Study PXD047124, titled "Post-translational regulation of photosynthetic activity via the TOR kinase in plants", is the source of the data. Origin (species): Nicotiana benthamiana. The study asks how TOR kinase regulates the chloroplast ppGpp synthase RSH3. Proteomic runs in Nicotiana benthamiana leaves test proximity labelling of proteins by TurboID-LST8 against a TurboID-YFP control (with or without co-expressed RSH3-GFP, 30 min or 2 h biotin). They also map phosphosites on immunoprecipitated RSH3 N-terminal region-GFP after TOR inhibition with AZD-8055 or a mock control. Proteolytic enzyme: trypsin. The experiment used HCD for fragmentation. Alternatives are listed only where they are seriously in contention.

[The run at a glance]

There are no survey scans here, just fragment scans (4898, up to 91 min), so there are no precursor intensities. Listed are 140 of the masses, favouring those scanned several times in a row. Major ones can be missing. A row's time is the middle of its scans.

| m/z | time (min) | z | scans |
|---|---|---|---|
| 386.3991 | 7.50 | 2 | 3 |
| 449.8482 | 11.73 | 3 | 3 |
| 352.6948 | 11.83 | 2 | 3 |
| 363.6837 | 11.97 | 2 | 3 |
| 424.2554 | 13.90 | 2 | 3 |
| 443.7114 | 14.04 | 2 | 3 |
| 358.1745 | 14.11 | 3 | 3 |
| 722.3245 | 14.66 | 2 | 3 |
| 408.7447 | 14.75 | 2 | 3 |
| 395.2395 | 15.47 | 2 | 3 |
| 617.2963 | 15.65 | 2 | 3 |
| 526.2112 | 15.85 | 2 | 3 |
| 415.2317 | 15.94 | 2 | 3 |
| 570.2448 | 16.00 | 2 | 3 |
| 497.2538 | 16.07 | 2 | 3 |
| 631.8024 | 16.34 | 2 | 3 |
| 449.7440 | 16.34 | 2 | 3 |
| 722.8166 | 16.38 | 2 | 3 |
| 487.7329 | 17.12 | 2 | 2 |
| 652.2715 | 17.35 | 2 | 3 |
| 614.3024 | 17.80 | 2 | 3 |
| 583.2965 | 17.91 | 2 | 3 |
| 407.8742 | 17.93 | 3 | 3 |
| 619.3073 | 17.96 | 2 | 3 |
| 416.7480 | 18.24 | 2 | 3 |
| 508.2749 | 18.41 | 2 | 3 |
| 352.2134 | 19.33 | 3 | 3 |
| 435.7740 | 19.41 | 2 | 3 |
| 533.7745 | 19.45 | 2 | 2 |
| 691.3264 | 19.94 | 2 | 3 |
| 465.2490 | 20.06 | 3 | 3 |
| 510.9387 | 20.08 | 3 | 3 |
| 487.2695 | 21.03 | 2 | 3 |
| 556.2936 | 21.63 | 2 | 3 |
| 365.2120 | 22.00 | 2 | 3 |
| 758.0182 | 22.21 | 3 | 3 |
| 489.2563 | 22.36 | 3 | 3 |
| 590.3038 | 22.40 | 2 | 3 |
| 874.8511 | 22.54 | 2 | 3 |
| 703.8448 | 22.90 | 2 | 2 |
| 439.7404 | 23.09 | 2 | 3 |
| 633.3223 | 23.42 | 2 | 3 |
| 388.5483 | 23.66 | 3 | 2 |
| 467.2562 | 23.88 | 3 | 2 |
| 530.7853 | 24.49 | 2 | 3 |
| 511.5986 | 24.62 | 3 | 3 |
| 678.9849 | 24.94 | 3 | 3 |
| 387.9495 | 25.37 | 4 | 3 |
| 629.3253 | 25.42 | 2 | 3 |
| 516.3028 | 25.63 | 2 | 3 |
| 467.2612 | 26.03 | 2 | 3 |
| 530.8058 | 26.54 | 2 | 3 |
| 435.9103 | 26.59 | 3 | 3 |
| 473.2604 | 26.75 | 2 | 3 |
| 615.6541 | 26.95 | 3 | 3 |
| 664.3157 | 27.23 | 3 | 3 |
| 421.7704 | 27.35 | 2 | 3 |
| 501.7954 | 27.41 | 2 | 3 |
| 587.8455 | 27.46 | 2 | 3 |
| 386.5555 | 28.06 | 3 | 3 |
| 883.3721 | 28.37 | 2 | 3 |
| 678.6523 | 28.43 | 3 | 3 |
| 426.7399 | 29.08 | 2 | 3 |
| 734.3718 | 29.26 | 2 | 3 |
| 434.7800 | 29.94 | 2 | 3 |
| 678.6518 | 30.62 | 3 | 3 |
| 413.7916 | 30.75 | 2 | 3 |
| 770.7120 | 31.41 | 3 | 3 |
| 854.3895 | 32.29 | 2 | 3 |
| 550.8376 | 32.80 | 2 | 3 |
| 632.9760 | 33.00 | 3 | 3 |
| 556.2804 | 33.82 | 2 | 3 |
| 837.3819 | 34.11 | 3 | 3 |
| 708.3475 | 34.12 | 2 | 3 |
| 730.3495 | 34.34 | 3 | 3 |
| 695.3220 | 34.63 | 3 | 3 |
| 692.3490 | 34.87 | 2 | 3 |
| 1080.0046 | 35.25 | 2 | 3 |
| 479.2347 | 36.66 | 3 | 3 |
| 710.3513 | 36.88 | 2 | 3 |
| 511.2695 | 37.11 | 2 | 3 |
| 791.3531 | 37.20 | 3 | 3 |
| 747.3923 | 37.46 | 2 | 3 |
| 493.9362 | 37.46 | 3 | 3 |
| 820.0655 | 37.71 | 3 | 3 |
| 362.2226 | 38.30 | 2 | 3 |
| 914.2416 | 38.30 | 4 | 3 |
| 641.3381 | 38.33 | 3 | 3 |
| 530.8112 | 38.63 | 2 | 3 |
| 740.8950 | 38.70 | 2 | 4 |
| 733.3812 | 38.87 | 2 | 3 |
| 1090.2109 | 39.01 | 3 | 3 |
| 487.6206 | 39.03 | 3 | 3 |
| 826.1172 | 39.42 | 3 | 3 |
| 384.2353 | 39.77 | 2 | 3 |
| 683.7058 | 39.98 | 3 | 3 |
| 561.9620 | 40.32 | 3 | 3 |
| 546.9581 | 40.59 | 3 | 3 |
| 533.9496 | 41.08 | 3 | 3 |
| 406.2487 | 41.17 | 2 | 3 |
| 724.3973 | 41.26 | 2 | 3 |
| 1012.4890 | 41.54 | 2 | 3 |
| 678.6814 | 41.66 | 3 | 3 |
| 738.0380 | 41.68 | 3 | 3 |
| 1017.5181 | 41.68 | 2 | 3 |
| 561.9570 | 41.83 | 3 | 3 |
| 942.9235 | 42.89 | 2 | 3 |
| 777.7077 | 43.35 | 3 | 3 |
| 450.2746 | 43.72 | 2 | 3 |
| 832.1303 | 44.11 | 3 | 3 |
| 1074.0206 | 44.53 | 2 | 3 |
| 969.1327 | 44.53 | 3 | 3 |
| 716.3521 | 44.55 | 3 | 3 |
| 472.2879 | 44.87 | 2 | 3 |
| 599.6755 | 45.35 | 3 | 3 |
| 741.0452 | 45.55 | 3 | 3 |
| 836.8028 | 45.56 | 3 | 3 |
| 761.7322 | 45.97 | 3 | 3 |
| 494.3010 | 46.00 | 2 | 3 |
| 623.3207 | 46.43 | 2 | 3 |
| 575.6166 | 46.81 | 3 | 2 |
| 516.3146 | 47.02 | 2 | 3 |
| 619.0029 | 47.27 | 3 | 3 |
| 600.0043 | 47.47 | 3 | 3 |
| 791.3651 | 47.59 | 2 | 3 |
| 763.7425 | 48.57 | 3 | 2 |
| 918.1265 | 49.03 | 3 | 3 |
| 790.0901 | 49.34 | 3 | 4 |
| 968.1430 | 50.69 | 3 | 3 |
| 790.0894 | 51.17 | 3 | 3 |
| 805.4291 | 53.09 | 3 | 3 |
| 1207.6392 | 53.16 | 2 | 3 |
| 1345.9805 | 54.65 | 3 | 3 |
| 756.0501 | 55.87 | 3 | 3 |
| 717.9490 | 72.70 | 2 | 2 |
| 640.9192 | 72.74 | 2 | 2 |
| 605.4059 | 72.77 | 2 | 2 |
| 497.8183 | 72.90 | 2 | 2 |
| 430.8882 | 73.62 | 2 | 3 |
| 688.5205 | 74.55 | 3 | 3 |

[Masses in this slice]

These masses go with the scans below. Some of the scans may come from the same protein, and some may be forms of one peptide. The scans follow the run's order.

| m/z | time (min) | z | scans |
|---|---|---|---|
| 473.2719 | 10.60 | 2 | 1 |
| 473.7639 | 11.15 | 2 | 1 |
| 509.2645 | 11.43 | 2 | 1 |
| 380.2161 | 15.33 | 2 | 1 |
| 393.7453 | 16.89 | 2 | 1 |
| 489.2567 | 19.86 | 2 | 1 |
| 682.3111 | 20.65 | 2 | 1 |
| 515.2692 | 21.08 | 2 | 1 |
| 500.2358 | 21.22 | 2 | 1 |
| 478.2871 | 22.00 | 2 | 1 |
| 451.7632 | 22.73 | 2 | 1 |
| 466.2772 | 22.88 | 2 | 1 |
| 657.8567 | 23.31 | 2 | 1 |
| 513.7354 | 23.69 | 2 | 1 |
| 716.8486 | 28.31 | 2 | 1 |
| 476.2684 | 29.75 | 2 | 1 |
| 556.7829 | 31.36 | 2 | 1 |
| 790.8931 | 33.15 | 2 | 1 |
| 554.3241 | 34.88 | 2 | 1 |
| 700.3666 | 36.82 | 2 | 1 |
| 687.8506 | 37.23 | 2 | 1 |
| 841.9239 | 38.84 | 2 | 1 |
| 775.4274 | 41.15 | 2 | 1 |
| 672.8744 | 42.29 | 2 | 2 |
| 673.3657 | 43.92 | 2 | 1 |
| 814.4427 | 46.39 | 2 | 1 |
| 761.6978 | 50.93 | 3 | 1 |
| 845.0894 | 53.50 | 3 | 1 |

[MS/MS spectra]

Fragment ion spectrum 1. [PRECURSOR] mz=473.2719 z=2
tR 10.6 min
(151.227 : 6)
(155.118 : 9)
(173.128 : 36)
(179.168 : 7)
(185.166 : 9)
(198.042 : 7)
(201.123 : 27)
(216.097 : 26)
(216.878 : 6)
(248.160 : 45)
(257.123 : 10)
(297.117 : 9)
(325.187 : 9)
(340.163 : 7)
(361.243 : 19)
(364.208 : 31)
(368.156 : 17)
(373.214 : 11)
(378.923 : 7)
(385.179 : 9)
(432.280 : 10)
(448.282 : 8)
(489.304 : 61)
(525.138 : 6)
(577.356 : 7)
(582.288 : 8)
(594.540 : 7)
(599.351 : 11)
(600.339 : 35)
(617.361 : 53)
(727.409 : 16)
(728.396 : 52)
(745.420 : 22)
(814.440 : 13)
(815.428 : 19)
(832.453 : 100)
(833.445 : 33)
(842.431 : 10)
Interpreted peaks: 173.13 [a2], 201.12 [b2], 216.10 [int SQ], 248.16 [y2], 257.12 [int QQ], 361.24 [y3], 364.21 [y7-H2O++], 373.21 [y7++], 432.28 [y4], 489.30 [y5], 599.35 [y6-H2O], 600.34 [y6-NH3], 617.36 [y6], 727.41 [y7-H2O], 728.40 [y7-NH3], 745.42 [y7], 814.44 [y8-H2O], 815.43 [y8-NH3], 832.45 [y8]
Top candidate: LSQQGAITK 99%
Source protein: Plasma membrane ATPase (LOC104244523, A0A1U7YHG3, Nicotiana sylvestris)

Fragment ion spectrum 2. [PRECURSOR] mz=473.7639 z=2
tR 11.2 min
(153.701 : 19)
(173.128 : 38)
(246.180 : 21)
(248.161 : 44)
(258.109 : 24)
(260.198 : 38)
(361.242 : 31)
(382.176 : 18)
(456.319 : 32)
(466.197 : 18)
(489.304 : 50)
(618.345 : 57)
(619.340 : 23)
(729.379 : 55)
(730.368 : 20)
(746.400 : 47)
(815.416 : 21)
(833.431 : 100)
Against scan 1, this peptide measures about 0.98 Da heavier. Recurring here: scan 1's y2, y3 and y5. Moved by the same mass: scan 1's y6 to 618.35, y7 to 746.40, y8 to 833.43.
Interpreted peaks: 173.13 [a2], 248.16 [y2], 258.11 [int QQ(+0.98)], 361.24 [y3], 489.30 [y5], 618.35 [y6], 729.38 [y7-NH3], 746.40 [y7], 815.42 [y8-H2O], 833.43 [y8]
Top candidate: LSQQ(+0.98)GAITK 99%
Source protein: Plasma membrane ATPase (LOC104244523, A0A1U7YHG3, Nicotiana sylvestris)

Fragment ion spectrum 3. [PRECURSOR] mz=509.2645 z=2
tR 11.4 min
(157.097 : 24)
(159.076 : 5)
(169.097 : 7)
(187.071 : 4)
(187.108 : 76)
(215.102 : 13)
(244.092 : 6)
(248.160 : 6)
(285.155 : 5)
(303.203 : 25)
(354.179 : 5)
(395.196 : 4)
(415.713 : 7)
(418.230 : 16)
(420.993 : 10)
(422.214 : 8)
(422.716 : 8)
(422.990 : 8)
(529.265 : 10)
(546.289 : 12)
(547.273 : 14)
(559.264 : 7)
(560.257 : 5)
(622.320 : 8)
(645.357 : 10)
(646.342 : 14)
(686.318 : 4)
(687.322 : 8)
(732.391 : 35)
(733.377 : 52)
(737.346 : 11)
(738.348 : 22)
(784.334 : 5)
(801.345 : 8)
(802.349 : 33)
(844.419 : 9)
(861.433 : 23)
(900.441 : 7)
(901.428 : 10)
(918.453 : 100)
Interpreted peaks: 157.10 [b2], 169.10 [int SV-H2O], 187.11 [int SV], 285.16 [b3], 303.20 [y3], 354.18 [b4-H2O], 418.23 [y4], 422.21 [y8-H2O++], 422.72 [y8-H2O++ 13C], 529.27 [y5-H2O], 547.27 [y5], 646.34 [y6], 733.38 [y7], 861.43 [y8], 900.44 [y9-H2O], 901.43 [y9-NH3], 918.45 [y9]
Top candidate: VGQSVQ(+0.98)DGVK 95%
Source protein: Methylcrotonoyl-CoA carboxylase subunit alpha, mitochondrial isoform X1 (LOC107796067, A0A1S4ACE0, Nicotiana tabacum)

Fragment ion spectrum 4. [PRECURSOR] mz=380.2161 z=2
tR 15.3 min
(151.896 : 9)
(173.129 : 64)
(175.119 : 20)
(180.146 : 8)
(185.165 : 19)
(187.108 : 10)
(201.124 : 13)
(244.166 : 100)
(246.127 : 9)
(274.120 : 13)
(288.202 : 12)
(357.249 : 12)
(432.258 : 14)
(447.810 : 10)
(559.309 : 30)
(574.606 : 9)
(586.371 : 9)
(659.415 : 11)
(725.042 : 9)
Interpreted peaks: 173.13 [a2], 201.12 [b2], 244.17 [y2], 357.25 [y3], 559.31 [y5]
Top candidate: SLDSLPK 80%
Source protein: Uncharacterized protein LOC104235854 (LOC104235854, A0A1U7XAV1, Nicotiana sylvestris), if the peptide is right

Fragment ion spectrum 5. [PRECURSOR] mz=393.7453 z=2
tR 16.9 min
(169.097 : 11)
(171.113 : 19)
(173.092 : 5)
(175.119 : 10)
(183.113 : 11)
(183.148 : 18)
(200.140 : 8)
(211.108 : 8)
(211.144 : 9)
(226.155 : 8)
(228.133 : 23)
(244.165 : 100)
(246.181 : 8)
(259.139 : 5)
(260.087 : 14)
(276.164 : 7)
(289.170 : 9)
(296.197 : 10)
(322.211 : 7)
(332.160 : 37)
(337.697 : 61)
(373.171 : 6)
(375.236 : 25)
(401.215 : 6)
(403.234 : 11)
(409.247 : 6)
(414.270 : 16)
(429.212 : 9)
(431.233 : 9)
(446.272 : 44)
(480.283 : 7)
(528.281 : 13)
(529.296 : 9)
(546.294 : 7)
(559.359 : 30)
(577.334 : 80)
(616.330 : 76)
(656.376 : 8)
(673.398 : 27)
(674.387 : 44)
Interpreted peaks: 175.12 [y1], 200.14 [a2], 211.11 [b2-NH3], 228.13 [b2], 259.14 [y2-NH3], 276.16 [y2], 375.24 [y3], 446.27 [y4], 559.36 [y5], 656.38 [y6-NH3], 673.40 [y6]
Top candidate: LNIAVTR 99%
Source protein: Small ribosomal subunit protein uS3c (rps3, Q3C1L6, Nicotiana sylvestris)

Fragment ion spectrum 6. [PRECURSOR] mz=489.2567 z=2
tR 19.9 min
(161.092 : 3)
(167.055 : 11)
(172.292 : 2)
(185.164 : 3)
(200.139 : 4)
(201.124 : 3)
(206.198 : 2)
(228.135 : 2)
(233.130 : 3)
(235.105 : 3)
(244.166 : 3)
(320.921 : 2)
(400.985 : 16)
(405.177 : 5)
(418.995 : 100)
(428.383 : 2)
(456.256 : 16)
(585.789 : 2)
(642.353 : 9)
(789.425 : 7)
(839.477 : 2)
Interpreted peaks: 161.09 [a2], 405.18 [b4-H2O], 456.26 [y4], 642.35 [y6], 789.43 [y7]
Top candidate: TSFSVPSPR 90%
Source protein: Uncharacterized protein LOC104235495 (LOC104235495, A0A1U7XM61, Nicotiana sylvestris)

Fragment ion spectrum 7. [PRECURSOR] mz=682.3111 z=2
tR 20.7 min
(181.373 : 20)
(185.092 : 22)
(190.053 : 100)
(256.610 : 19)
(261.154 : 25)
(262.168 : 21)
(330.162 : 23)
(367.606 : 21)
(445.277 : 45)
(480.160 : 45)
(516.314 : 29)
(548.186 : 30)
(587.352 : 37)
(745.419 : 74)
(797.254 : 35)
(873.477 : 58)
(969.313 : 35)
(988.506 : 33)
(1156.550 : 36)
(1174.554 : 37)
Interpreted peaks: 190.05 [b1], 261.15 [y2], 445.28 [y4], 516.31 [y5], 587.35 [y6], 745.42 [y8], 873.48 [y10], 988.51 [y11], 1156.55 [y13-H2O]
Top candidate: (+42.01)-M(+15.99)EGDGASAAAALNK 99%
Source protein: Protein RER1 (LOC104217868, A0A1U7VX20, Nicotiana sylvestris)

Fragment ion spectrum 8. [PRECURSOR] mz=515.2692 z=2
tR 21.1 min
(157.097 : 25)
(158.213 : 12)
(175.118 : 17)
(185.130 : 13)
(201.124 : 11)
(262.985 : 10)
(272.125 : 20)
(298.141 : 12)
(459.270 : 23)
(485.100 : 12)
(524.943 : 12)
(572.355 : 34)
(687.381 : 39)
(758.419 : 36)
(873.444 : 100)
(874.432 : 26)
Interpreted peaks: 157.10 [b2], 175.12 [y1], 272.13 [b3], 459.27 [y4], 572.36 [y5], 687.38 [y6], 758.42 [y7], 873.44 [y8]
Top candidate: GVDADINGLR 99%
Source protein: Keratin, type I cytoskeletal 9 (KRT9, P35527, Homo sapiens) (or a close relative), a common contaminant

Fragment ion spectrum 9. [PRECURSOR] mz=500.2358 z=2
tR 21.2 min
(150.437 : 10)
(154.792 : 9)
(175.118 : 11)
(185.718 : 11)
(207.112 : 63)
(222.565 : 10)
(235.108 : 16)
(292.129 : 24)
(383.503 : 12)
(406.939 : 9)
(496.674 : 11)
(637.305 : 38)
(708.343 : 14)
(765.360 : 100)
Interpreted peaks: 175.12 [y1], 207.11 [a2], 235.11 [b2], 292.13 [b3], 708.34 [y5], 765.36 [y6]
Top candidate: SFGDFDRR 40%
Source protein: Uncharacterized protein LOC104231397 (LOC104231397, A0A1U7X724, Nicotiana sylvestris), if the peptide is right

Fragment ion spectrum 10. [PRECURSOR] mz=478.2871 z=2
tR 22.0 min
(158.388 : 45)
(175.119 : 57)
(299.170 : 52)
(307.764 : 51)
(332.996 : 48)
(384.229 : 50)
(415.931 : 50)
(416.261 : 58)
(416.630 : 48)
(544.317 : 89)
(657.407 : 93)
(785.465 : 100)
Interpreted peaks: 175.12 [y1], 299.17 [b3], 416.26 [y4], 544.32 [y5], 657.41 [y6], 785.47 [y7]
Top candidate: GIQIQIAGR 99%
Source protein: Small ribosomal subunit protein uS3c (rps3, Q3C1L6, Nicotiana sylvestris)

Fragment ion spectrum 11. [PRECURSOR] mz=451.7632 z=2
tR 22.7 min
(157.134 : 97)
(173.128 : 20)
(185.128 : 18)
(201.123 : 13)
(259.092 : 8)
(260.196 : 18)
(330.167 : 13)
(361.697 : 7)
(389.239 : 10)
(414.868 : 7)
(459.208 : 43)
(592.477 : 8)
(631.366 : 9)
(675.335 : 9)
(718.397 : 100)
Interpreted peaks: 157.13 [a2], 173.13 [int IS-CO], 185.13 [b2], 201.12 [int IS], 259.09 [int EE], 260.20 [y2], 330.17 [int SLE], 389.24 [y3], 459.21 [int SLEE], 631.37 [y5], 718.40 [y6]
Top candidate: AISLEEIK 98%
Source protein: Plasma membrane ATPase (LOC104244523, A0A1U7YHG3, Nicotiana sylvestris)

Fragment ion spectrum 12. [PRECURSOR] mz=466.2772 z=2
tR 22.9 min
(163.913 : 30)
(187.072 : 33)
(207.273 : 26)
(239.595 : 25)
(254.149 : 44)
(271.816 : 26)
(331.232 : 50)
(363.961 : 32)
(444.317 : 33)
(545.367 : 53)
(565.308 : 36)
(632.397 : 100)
Interpreted peaks: 187.07 [b2], 331.23 [y3], 444.32 [y4], 545.37 [y5], 632.40 [y6]
Top candidate: EGLSTIALK 99%
Source protein: Nuclear pore complex protein Nup50d (NbNup50d, W6JPQ8, Nicotiana benthamiana)

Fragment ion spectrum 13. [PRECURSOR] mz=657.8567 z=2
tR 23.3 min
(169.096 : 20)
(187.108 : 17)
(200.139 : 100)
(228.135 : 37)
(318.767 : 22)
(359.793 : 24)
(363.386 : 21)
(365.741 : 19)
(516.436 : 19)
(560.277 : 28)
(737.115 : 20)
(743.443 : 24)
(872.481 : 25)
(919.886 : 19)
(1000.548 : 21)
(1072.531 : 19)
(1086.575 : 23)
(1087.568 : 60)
Interpreted peaks: 200.14 [a2], 228.14 [b2], 743.44 [y7], 872.48 [y8], 1000.55 [y9], 1087.57 [y10]
Top candidate: NLSQQ(+0.98)NLNALAK 75%; or NLSQ(+0.98)QNLNALAK 5%
The site of the modification is ambiguous.
Source protein: transketolase (LOC104230044, A0A1U7WM95, Nicotiana sylvestris), if the peptide is right

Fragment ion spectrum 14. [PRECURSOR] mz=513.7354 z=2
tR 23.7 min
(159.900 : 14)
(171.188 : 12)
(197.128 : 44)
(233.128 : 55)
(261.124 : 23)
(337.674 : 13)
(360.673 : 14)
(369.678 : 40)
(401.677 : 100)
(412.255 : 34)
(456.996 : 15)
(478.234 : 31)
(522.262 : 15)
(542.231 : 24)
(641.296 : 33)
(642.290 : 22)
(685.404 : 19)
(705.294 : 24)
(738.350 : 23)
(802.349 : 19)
Interpreted peaks: 197.13 [a2], 369.68 [y6-CH4SO++], 401.68 [y6++], 478.23 [y4-CH4SO], 542.23 [y4], 641.30 [y5-CH4SO], 705.29 [y5], 738.35 [y6-CH4SO], 802.35 [y6]
Top candidate: (-17.03)-QIPYTM(+15.99)M(+15.99)K 75%
Source protein: Mitochondrial phosphate carrier protein 3, mitochondrial (LOC104246201, A0A1U7YLZ0, Nicotiana sylvestris), if the peptide is right

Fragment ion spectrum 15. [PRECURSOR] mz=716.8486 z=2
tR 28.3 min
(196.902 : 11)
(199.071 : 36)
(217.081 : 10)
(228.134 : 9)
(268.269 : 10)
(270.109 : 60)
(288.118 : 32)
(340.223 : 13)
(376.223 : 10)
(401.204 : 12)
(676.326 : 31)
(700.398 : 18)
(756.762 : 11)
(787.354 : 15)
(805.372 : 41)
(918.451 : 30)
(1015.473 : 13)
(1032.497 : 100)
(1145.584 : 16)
Interpreted peaks: 199.07 [b2-H2O], 217.08 [b2], 228.13 [int IN], 270.11 [b3-H2O], 288.12 [b3], 401.20 [b4], 676.33 [y6], 787.35 [y7-H2O], 805.37 [y7], 918.45 [y8], 1015.47 [y9-NH3], 1032.50 [y9], 1145.58 [y10]
Top candidate: DTAINLETDDLGR 99%
Source protein: Uncharacterized protein LOC104232558 isoform X1 (LOC104232558, A0A1U7X336, Nicotiana sylvestris)

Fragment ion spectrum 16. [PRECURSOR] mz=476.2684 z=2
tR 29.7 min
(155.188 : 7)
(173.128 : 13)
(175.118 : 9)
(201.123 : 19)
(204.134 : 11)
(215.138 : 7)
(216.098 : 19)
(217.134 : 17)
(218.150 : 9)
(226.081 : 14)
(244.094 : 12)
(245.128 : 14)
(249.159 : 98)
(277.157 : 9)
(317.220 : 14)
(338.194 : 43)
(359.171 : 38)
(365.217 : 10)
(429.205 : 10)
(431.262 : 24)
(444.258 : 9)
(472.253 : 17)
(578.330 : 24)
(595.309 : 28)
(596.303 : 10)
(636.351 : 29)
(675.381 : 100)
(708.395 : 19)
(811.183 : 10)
Interpreted peaks: 204.13 [y2], 217.13 [int PF-CO], 245.13 [int PF], 249.16 [a2], 277.16 [b2], 317.22 [y3], 338.19 [y6++], 359.17 [int PFN], 431.26 [y4], 472.25 [int IPFN], 578.33 [y5], 675.38 [y6]
Top candidate: YIPFNLGK 99%
Source protein: Protein RER1 (LOC104217868, A0A1U7VX20, Nicotiana sylvestris)

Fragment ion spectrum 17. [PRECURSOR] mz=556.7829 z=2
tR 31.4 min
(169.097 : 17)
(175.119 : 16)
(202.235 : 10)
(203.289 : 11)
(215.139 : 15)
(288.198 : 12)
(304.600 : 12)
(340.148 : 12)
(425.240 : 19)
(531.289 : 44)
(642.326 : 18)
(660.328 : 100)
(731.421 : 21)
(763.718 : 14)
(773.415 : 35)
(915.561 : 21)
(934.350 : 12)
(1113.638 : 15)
Interpreted peaks: 175.12 [y1], 288.20 [y2], 340.15 [b3], 531.29 [y4], 642.33 [y5-H2O], 660.33 [y5], 773.42 [y6]
Top candidate: (-17.03)-QDIIEENIR 99%
Source protein: Uncharacterized protein LOC104232558 isoform X1 (LOC104232558, A0A1U7X336, Nicotiana sylvestris)

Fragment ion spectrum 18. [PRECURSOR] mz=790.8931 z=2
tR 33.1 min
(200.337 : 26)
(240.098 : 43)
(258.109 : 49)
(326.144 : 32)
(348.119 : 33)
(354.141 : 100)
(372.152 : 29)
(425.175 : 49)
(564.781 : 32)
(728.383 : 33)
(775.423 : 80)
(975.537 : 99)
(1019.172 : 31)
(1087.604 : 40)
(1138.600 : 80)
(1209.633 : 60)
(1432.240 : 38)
Interpreted peaks: 240.10 [b2-H2O], 258.11 [b2], 354.14 [b3-H2O], 372.15 [b3], 425.18 [b4-H2O], 775.42 [y7], 975.54 [y9], 1138.60 [y10], 1209.63 [y11]
Top candidate: EQNAYSIALSEVEK 90%
Source protein: a variant or close relative of Nuclear matrix constituent protein 1-like protein isoform X1 (LOC104233303, A0A1U7X2D8, Nicotiana sylvestris)

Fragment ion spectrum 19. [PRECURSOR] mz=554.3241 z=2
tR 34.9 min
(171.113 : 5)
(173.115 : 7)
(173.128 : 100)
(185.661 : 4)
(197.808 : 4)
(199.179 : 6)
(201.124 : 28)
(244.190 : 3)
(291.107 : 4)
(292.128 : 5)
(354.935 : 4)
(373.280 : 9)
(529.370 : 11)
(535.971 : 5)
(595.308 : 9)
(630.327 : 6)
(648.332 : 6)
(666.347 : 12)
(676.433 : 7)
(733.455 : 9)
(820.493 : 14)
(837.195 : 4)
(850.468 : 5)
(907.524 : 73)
Interpreted peaks: 173.13 [a2], 201.12 [b2], 292.13 [int SGF], 373.28 [y3], 529.37 [y5], 676.43 [y6], 733.46 [y7], 820.49 [y8], 907.52 [y9]
Top candidate: SISSGFGVLLK 99%
Source protein: Mitochondrial phosphate carrier protein 3, mitochondrial (LOC104246201, A0A1U7YLZ0, Nicotiana sylvestris)

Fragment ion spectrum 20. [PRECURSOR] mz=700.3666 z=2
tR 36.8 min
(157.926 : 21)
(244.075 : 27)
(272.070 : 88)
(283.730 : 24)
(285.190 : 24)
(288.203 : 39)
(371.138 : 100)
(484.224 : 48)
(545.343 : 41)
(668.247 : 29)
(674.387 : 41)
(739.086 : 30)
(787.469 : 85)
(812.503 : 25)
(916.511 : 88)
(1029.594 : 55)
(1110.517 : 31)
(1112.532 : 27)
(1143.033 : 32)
Interpreted peaks: 244.08 [a2], 272.07 [b2], 288.20 [y2], 371.14 [b3], 484.22 [b4], 545.34 [y4], 674.39 [y5], 787.47 [y6], 916.51 [y7], 1029.59 [y8], 1112.53 [b9]
Top candidate: (-17.03)-QC(+57.02)VLELEKELR 99%
Source protein: Nuclear matrix constituent protein 1-like protein isoform X1 (LOC104233303, A0A1U7X2D8, Nicotiana sylvestris)

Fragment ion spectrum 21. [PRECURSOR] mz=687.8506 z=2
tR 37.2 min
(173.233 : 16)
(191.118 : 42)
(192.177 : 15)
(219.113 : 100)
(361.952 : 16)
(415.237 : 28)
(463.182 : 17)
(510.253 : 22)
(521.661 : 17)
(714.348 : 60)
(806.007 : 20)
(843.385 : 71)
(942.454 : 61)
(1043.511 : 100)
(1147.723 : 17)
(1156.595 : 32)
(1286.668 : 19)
Interpreted peaks: nothing assigned
Top candidate: not identified

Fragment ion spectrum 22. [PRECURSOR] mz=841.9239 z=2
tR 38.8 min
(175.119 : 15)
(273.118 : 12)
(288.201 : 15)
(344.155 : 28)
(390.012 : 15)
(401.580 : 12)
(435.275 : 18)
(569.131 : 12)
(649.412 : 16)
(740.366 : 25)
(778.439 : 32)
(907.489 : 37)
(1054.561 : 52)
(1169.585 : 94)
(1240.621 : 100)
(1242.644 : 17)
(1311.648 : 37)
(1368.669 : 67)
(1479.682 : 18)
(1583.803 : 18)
Interpreted peaks: 175.12 [y1], 273.12 [int SQG], 288.20 [y2], 344.16 [int SQGA], 435.28 [y3], 649.41 [y5], 740.37 [y13-NH3++], 778.44 [y6], 907.49 [y7], 1054.56 [y8], 1169.59 [y9], 1240.62 [y10], 1311.65 [y11], 1368.67 [y12]
Top candidate: VSQGAADFEETLFIR 99%
Source protein: Uncharacterized protein LOC104235495 (LOC104235495, A0A1U7XM61, Nicotiana sylvestris)

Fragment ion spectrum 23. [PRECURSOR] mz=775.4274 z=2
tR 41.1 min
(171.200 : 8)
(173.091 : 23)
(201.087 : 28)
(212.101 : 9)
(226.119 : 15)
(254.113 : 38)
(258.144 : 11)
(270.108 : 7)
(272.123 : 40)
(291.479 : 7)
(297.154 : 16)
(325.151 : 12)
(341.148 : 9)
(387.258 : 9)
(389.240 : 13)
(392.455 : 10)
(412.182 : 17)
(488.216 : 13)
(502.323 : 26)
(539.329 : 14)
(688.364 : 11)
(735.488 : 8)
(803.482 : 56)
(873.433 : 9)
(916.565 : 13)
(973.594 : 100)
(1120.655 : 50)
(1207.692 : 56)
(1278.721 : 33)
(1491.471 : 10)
Interpreted peaks: 173.09 [a2], 201.09 [b2], 254.11 [b3-H2O], 258.14 [y2-H2O], 272.12 [b3], 325.15 [b4-H2O], 389.24 [y3], 412.18 [b5-H2O], 502.32 [y4], 803.48 [y7], 916.57 [y8], 973.59 [y9], 1120.66 [y10], 1207.69 [y11], 1278.72 [y12]
Top candidate: EAAASFGISTILLEK 99%
Source protein: Methylcrotonoyl-CoA carboxylase subunit alpha, mitochondrial isoform X1 (LOC107796067, A0A1S4ACE0, Nicotiana tabacum)

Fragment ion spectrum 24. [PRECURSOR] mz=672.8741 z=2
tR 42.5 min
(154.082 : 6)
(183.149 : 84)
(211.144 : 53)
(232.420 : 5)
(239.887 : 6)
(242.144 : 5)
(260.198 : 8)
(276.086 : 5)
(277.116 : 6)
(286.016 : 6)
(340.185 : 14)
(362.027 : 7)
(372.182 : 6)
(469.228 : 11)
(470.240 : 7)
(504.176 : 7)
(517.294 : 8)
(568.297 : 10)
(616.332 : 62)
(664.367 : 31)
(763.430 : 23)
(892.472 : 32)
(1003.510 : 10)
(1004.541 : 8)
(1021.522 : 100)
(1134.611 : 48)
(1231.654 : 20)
Interpreted peaks: 183.15 [a2], 211.14 [b2], 260.20 [y2], 277.12 [int FE], 340.19 [int PIE], 469.23 [int PIEE], 517.29 [y4], 568.30 [int PIEEV], 616.33 [y10++], 664.37 [y5], 763.43 [y6], 892.47 [y7], 1003.51 [y8-H2O], 1021.52 [y8], 1134.61 [y9], 1231.65 [y10]
Top candidate: IPIEEVFEQLK 99%
Source protein: Plasma membrane ATPase (LOC104244523, A0A1U7YHG3, Nicotiana sylvestris)

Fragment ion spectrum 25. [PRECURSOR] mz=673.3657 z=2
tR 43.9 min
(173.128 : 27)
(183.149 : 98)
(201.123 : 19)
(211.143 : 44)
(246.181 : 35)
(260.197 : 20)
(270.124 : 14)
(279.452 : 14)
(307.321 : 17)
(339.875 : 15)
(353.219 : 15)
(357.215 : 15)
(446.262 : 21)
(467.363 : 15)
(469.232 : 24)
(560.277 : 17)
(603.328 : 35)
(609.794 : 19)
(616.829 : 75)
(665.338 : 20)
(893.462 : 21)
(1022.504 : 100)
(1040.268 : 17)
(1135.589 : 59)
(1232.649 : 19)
Relative to scan 24, this peptide measures about 0.98 Da heavier. The peaks in common include scan 24's b2 and y2. Moved by the same mass, divided by the ion's charge: that scan's y7 to 893.46, y8 to 1022.50, y9 to 1135.59, y10 to 1232.65, y10++ to 616.83.
Interpreted peaks: 183.15 [a2], 211.14 [b2], 260.20 [y2], 469.23 [int PIEE], 616.83 [y10++], 893.46 [y7], 1022.50 [y8], 1135.59 [y9], 1232.65 [y10]
Top candidate: IPIEEVFEQ(+0.98)LK 90%
Source protein: Plasma membrane ATPase (LOC104244523, A0A1U7YHG3, Nicotiana sylvestris)

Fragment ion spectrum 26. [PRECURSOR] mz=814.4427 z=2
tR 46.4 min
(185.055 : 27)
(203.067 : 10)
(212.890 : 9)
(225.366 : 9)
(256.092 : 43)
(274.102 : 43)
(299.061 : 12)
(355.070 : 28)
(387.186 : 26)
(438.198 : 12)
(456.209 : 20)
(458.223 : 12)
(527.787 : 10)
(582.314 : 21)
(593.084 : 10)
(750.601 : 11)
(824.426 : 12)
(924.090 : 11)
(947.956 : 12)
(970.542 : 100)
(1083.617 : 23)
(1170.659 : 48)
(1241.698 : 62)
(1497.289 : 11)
Interpreted peaks: 185.06 [b2-H2O], 203.07 [b2], 256.09 [b3-H2O], 274.10 [b3], 387.19 [b4], 458.22 [b5], 970.54 [y8], 1083.62 [y9], 1170.66 [y10], 1241.70 [y11]
Top candidate: DSAIASLPVEELIE(+14.02)K 15%; or DSAIASLPVE(+14.02)ELIEK 10%; or DSAIASLPVEE(+14.02)LIEK 10%
The site of the modification is ambiguous.
Source protein: Plasma membrane ATPase (LOC104244523, A0A1U7YHG3, Nicotiana sylvestris), if the peptide is right

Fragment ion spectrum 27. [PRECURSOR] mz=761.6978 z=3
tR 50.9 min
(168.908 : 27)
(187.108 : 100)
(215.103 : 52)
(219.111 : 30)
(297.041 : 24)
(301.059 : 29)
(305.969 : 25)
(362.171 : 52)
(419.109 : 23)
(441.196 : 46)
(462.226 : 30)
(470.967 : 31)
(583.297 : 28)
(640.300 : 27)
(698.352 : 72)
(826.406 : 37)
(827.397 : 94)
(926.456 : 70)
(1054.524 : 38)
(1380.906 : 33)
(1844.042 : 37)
Interpreted peaks: 187.11 [a2], 215.10 [b2], 219.11 [int FA], 362.17 [b3], 441.20 [int IDPD], 698.35 [y6], 827.40 [y7], 926.46 [y8], 1054.52 [y9]
Top candidate: DVFAGIDPDLDAQVEFGAFQ(+0.98)K 85%
Source protein: Photosystem II CP47 reaction center protein (psbB, Q3C1K3, Nicotiana sylvestris)

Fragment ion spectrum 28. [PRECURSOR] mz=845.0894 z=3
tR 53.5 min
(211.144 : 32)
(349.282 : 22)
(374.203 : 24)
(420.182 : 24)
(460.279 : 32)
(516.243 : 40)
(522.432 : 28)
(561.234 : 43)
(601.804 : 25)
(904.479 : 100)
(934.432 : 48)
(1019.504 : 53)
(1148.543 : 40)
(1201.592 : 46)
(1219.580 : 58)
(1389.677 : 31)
Interpreted peaks: 211.14 [b2], 374.20 [b3], 460.28 [y4], 516.24 [int PEAFA], 561.23 [int PGGSFD], 904.48 [y8], 934.43 [b9], 1019.50 [y9], 1148.54 [y10], 1201.59 [b12], 1219.58 [y11], 1389.68 [y13]
Top candidate: PLYPGGSFDPLGLAEDPEAFAELK 90%
Source protein: Chlorophyll a-b binding protein 21, chloroplastic (CAB21, P27493, Nicotiana tabacum) (or a close relative)

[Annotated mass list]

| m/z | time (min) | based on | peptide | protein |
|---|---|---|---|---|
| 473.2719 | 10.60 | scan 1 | LSQQGAITK | Plasma membrane ATPase (A0A1U7YHG3) |
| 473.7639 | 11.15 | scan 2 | LSQQ(+0.98)GAITK | Plasma membrane ATPase (A0A1U7YHG3) |
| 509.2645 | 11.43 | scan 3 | VGQSVQ(+0.98)DGVK | Methylcrotonoyl-CoA carboxylase subunit alpha, mitochondrial isoform X1 (A0A1S4ACE0) |
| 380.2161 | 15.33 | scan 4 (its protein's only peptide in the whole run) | SLDSLPK (uncertain) | Uncharacterized protein LOC104235854 (A0A1U7XAV1), if the peptide is right (rests on one peptide) |
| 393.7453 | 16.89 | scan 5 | LNIAVTR | rps3 |
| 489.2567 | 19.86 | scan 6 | TSFSVPSPR | Uncharacterized protein LOC104235495 (A0A1U7XM61) |
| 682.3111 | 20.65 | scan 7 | (+42.01)-M(+15.99)EGDGASAAAALNK | Protein RER1 (A0A1U7VX20) |
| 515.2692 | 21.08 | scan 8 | GVDADINGLR | KRT9 of Homo sapiens (or a close relative), a contaminant |
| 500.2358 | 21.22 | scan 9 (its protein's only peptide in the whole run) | SFGDFDRR (only a guess) | Uncharacterized protein LOC104231397 (A0A1U7X724), if the peptide is right (rests on one peptide) |
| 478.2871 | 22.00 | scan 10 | GIQIQIAGR | rps3 |
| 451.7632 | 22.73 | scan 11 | AISLEEIK | Plasma membrane ATPase (A0A1U7YHG3) |
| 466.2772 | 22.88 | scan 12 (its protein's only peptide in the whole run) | EGLSTIALK | NbNup50d (rests on one peptide) |
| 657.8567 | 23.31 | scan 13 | NLSQQ(+0.98)NLNALAK (uncertain) | transketolase (A0A1U7WM95), if the peptide is right |
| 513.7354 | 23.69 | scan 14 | (-17.03)-QIPYTM(+15.99)M(+15.99)K (uncertain) | Mitochondrial phosphate carrier protein 3, mitochondrial (A0A1U7YLZ0), if the peptide is right |
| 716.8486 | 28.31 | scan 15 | DTAINLETDDLGR | Uncharacterized protein LOC104232558 isoform X1 (A0A1U7X336) |
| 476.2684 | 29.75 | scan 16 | YIPFNLGK | Protein RER1 (A0A1U7VX20) |
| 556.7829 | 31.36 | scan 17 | (-17.03)-QDIIEENIR | Uncharacterized protein LOC104232558 isoform X1 (A0A1U7X336) |
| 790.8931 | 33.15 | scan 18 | EQNAYSIALSEVEK | a variant or close relative of Nuclear matrix constituent protein 1-like protein isoform X1 (A0A1U7X2D8) |
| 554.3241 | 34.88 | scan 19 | SISSGFGVLLK | Mitochondrial phosphate carrier protein 3, mitochondrial (A0A1U7YLZ0) |
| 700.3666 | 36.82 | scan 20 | (-17.03)-QC(+57.02)VLELEKELR | Nuclear matrix constituent protein 1-like protein isoform X1 (A0A1U7X2D8) |
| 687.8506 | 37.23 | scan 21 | unknown | - |
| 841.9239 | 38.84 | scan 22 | VSQGAADFEETLFIR | Uncharacterized protein LOC104235495 (A0A1U7XM61) |
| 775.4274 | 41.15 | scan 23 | EAAASFGISTILLEK | Methylcrotonoyl-CoA carboxylase subunit alpha, mitochondrial isoform X1 (A0A1S4ACE0) |
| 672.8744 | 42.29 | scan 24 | IPIEEVFEQLK | Plasma membrane ATPase (A0A1U7YHG3) |
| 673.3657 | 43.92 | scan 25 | IPIEEVFEQ(+0.98)LK | Plasma membrane ATPase (A0A1U7YHG3) |
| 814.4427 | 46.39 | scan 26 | DSAIASLPVEELIE(+14.02)K (only a guess) | Plasma membrane ATPase (A0A1U7YHG3), if the peptide is right |
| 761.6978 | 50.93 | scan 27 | DVFAGIDPDLDAQVEFGAFQ(+0.98)K | psbB |
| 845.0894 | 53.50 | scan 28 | PLYPGGSFDPLGLAEDPEAFAELK | CAB21 (or a close relative) |

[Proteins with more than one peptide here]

- Scans 1, 2, 11, 24 and 25: 3 peptides of Plasma membrane ATPase (LOC104244523, A0A1U7YHG3, Nicotiana sylvestris). These scans cover residues 4-11, 20-30 and 307-315 of its 952 residues. Scan 26 may belong here too.
- Scans 3 and 23: 2 peptides of Methylcrotonoyl-CoA carboxylase subunit alpha, mitochondrial isoform X1 (LOC107796067, A0A1S4ACE0, Nicotiana tabacum). These scans cover residues 224-238 and 719-728 of its 734 residues.
- Scans 5 and 10: 2 peptides of Small ribosomal subunit protein uS3c (rps3, Q3C1L6, Nicotiana sylvestris). These scans cover residues 110-116 and 159-167 of its 218 residues.
- Scans 6 and 22: 2 peptides of Uncharacterized protein LOC104235495 (LOC104235495, A0A1U7XM61, Nicotiana sylvestris). These scans cover residues 238-252 and 378-386 of its 931 residues.
- Scans 7 and 16: 2 peptides of Protein RER1 (LOC104217868, A0A1U7VX20, Nicotiana sylvestris). These scans cover residues 1-14 and 166-173 of its 191 residues.
- Scans 15 and 17: 2 peptides of Uncharacterized protein LOC104232558 isoform X1 (LOC104232558, A0A1U7X336, Nicotiana sylvestris). These scans cover residues 279-287 and 418-430 of its 758 residues.
- Scans 18 and 20: 2 peptides of Nuclear matrix constituent protein 1-like protein isoform X1 (LOC104233303, A0A1U7X2D8, Nicotiana sylvestris) or of its close relatives.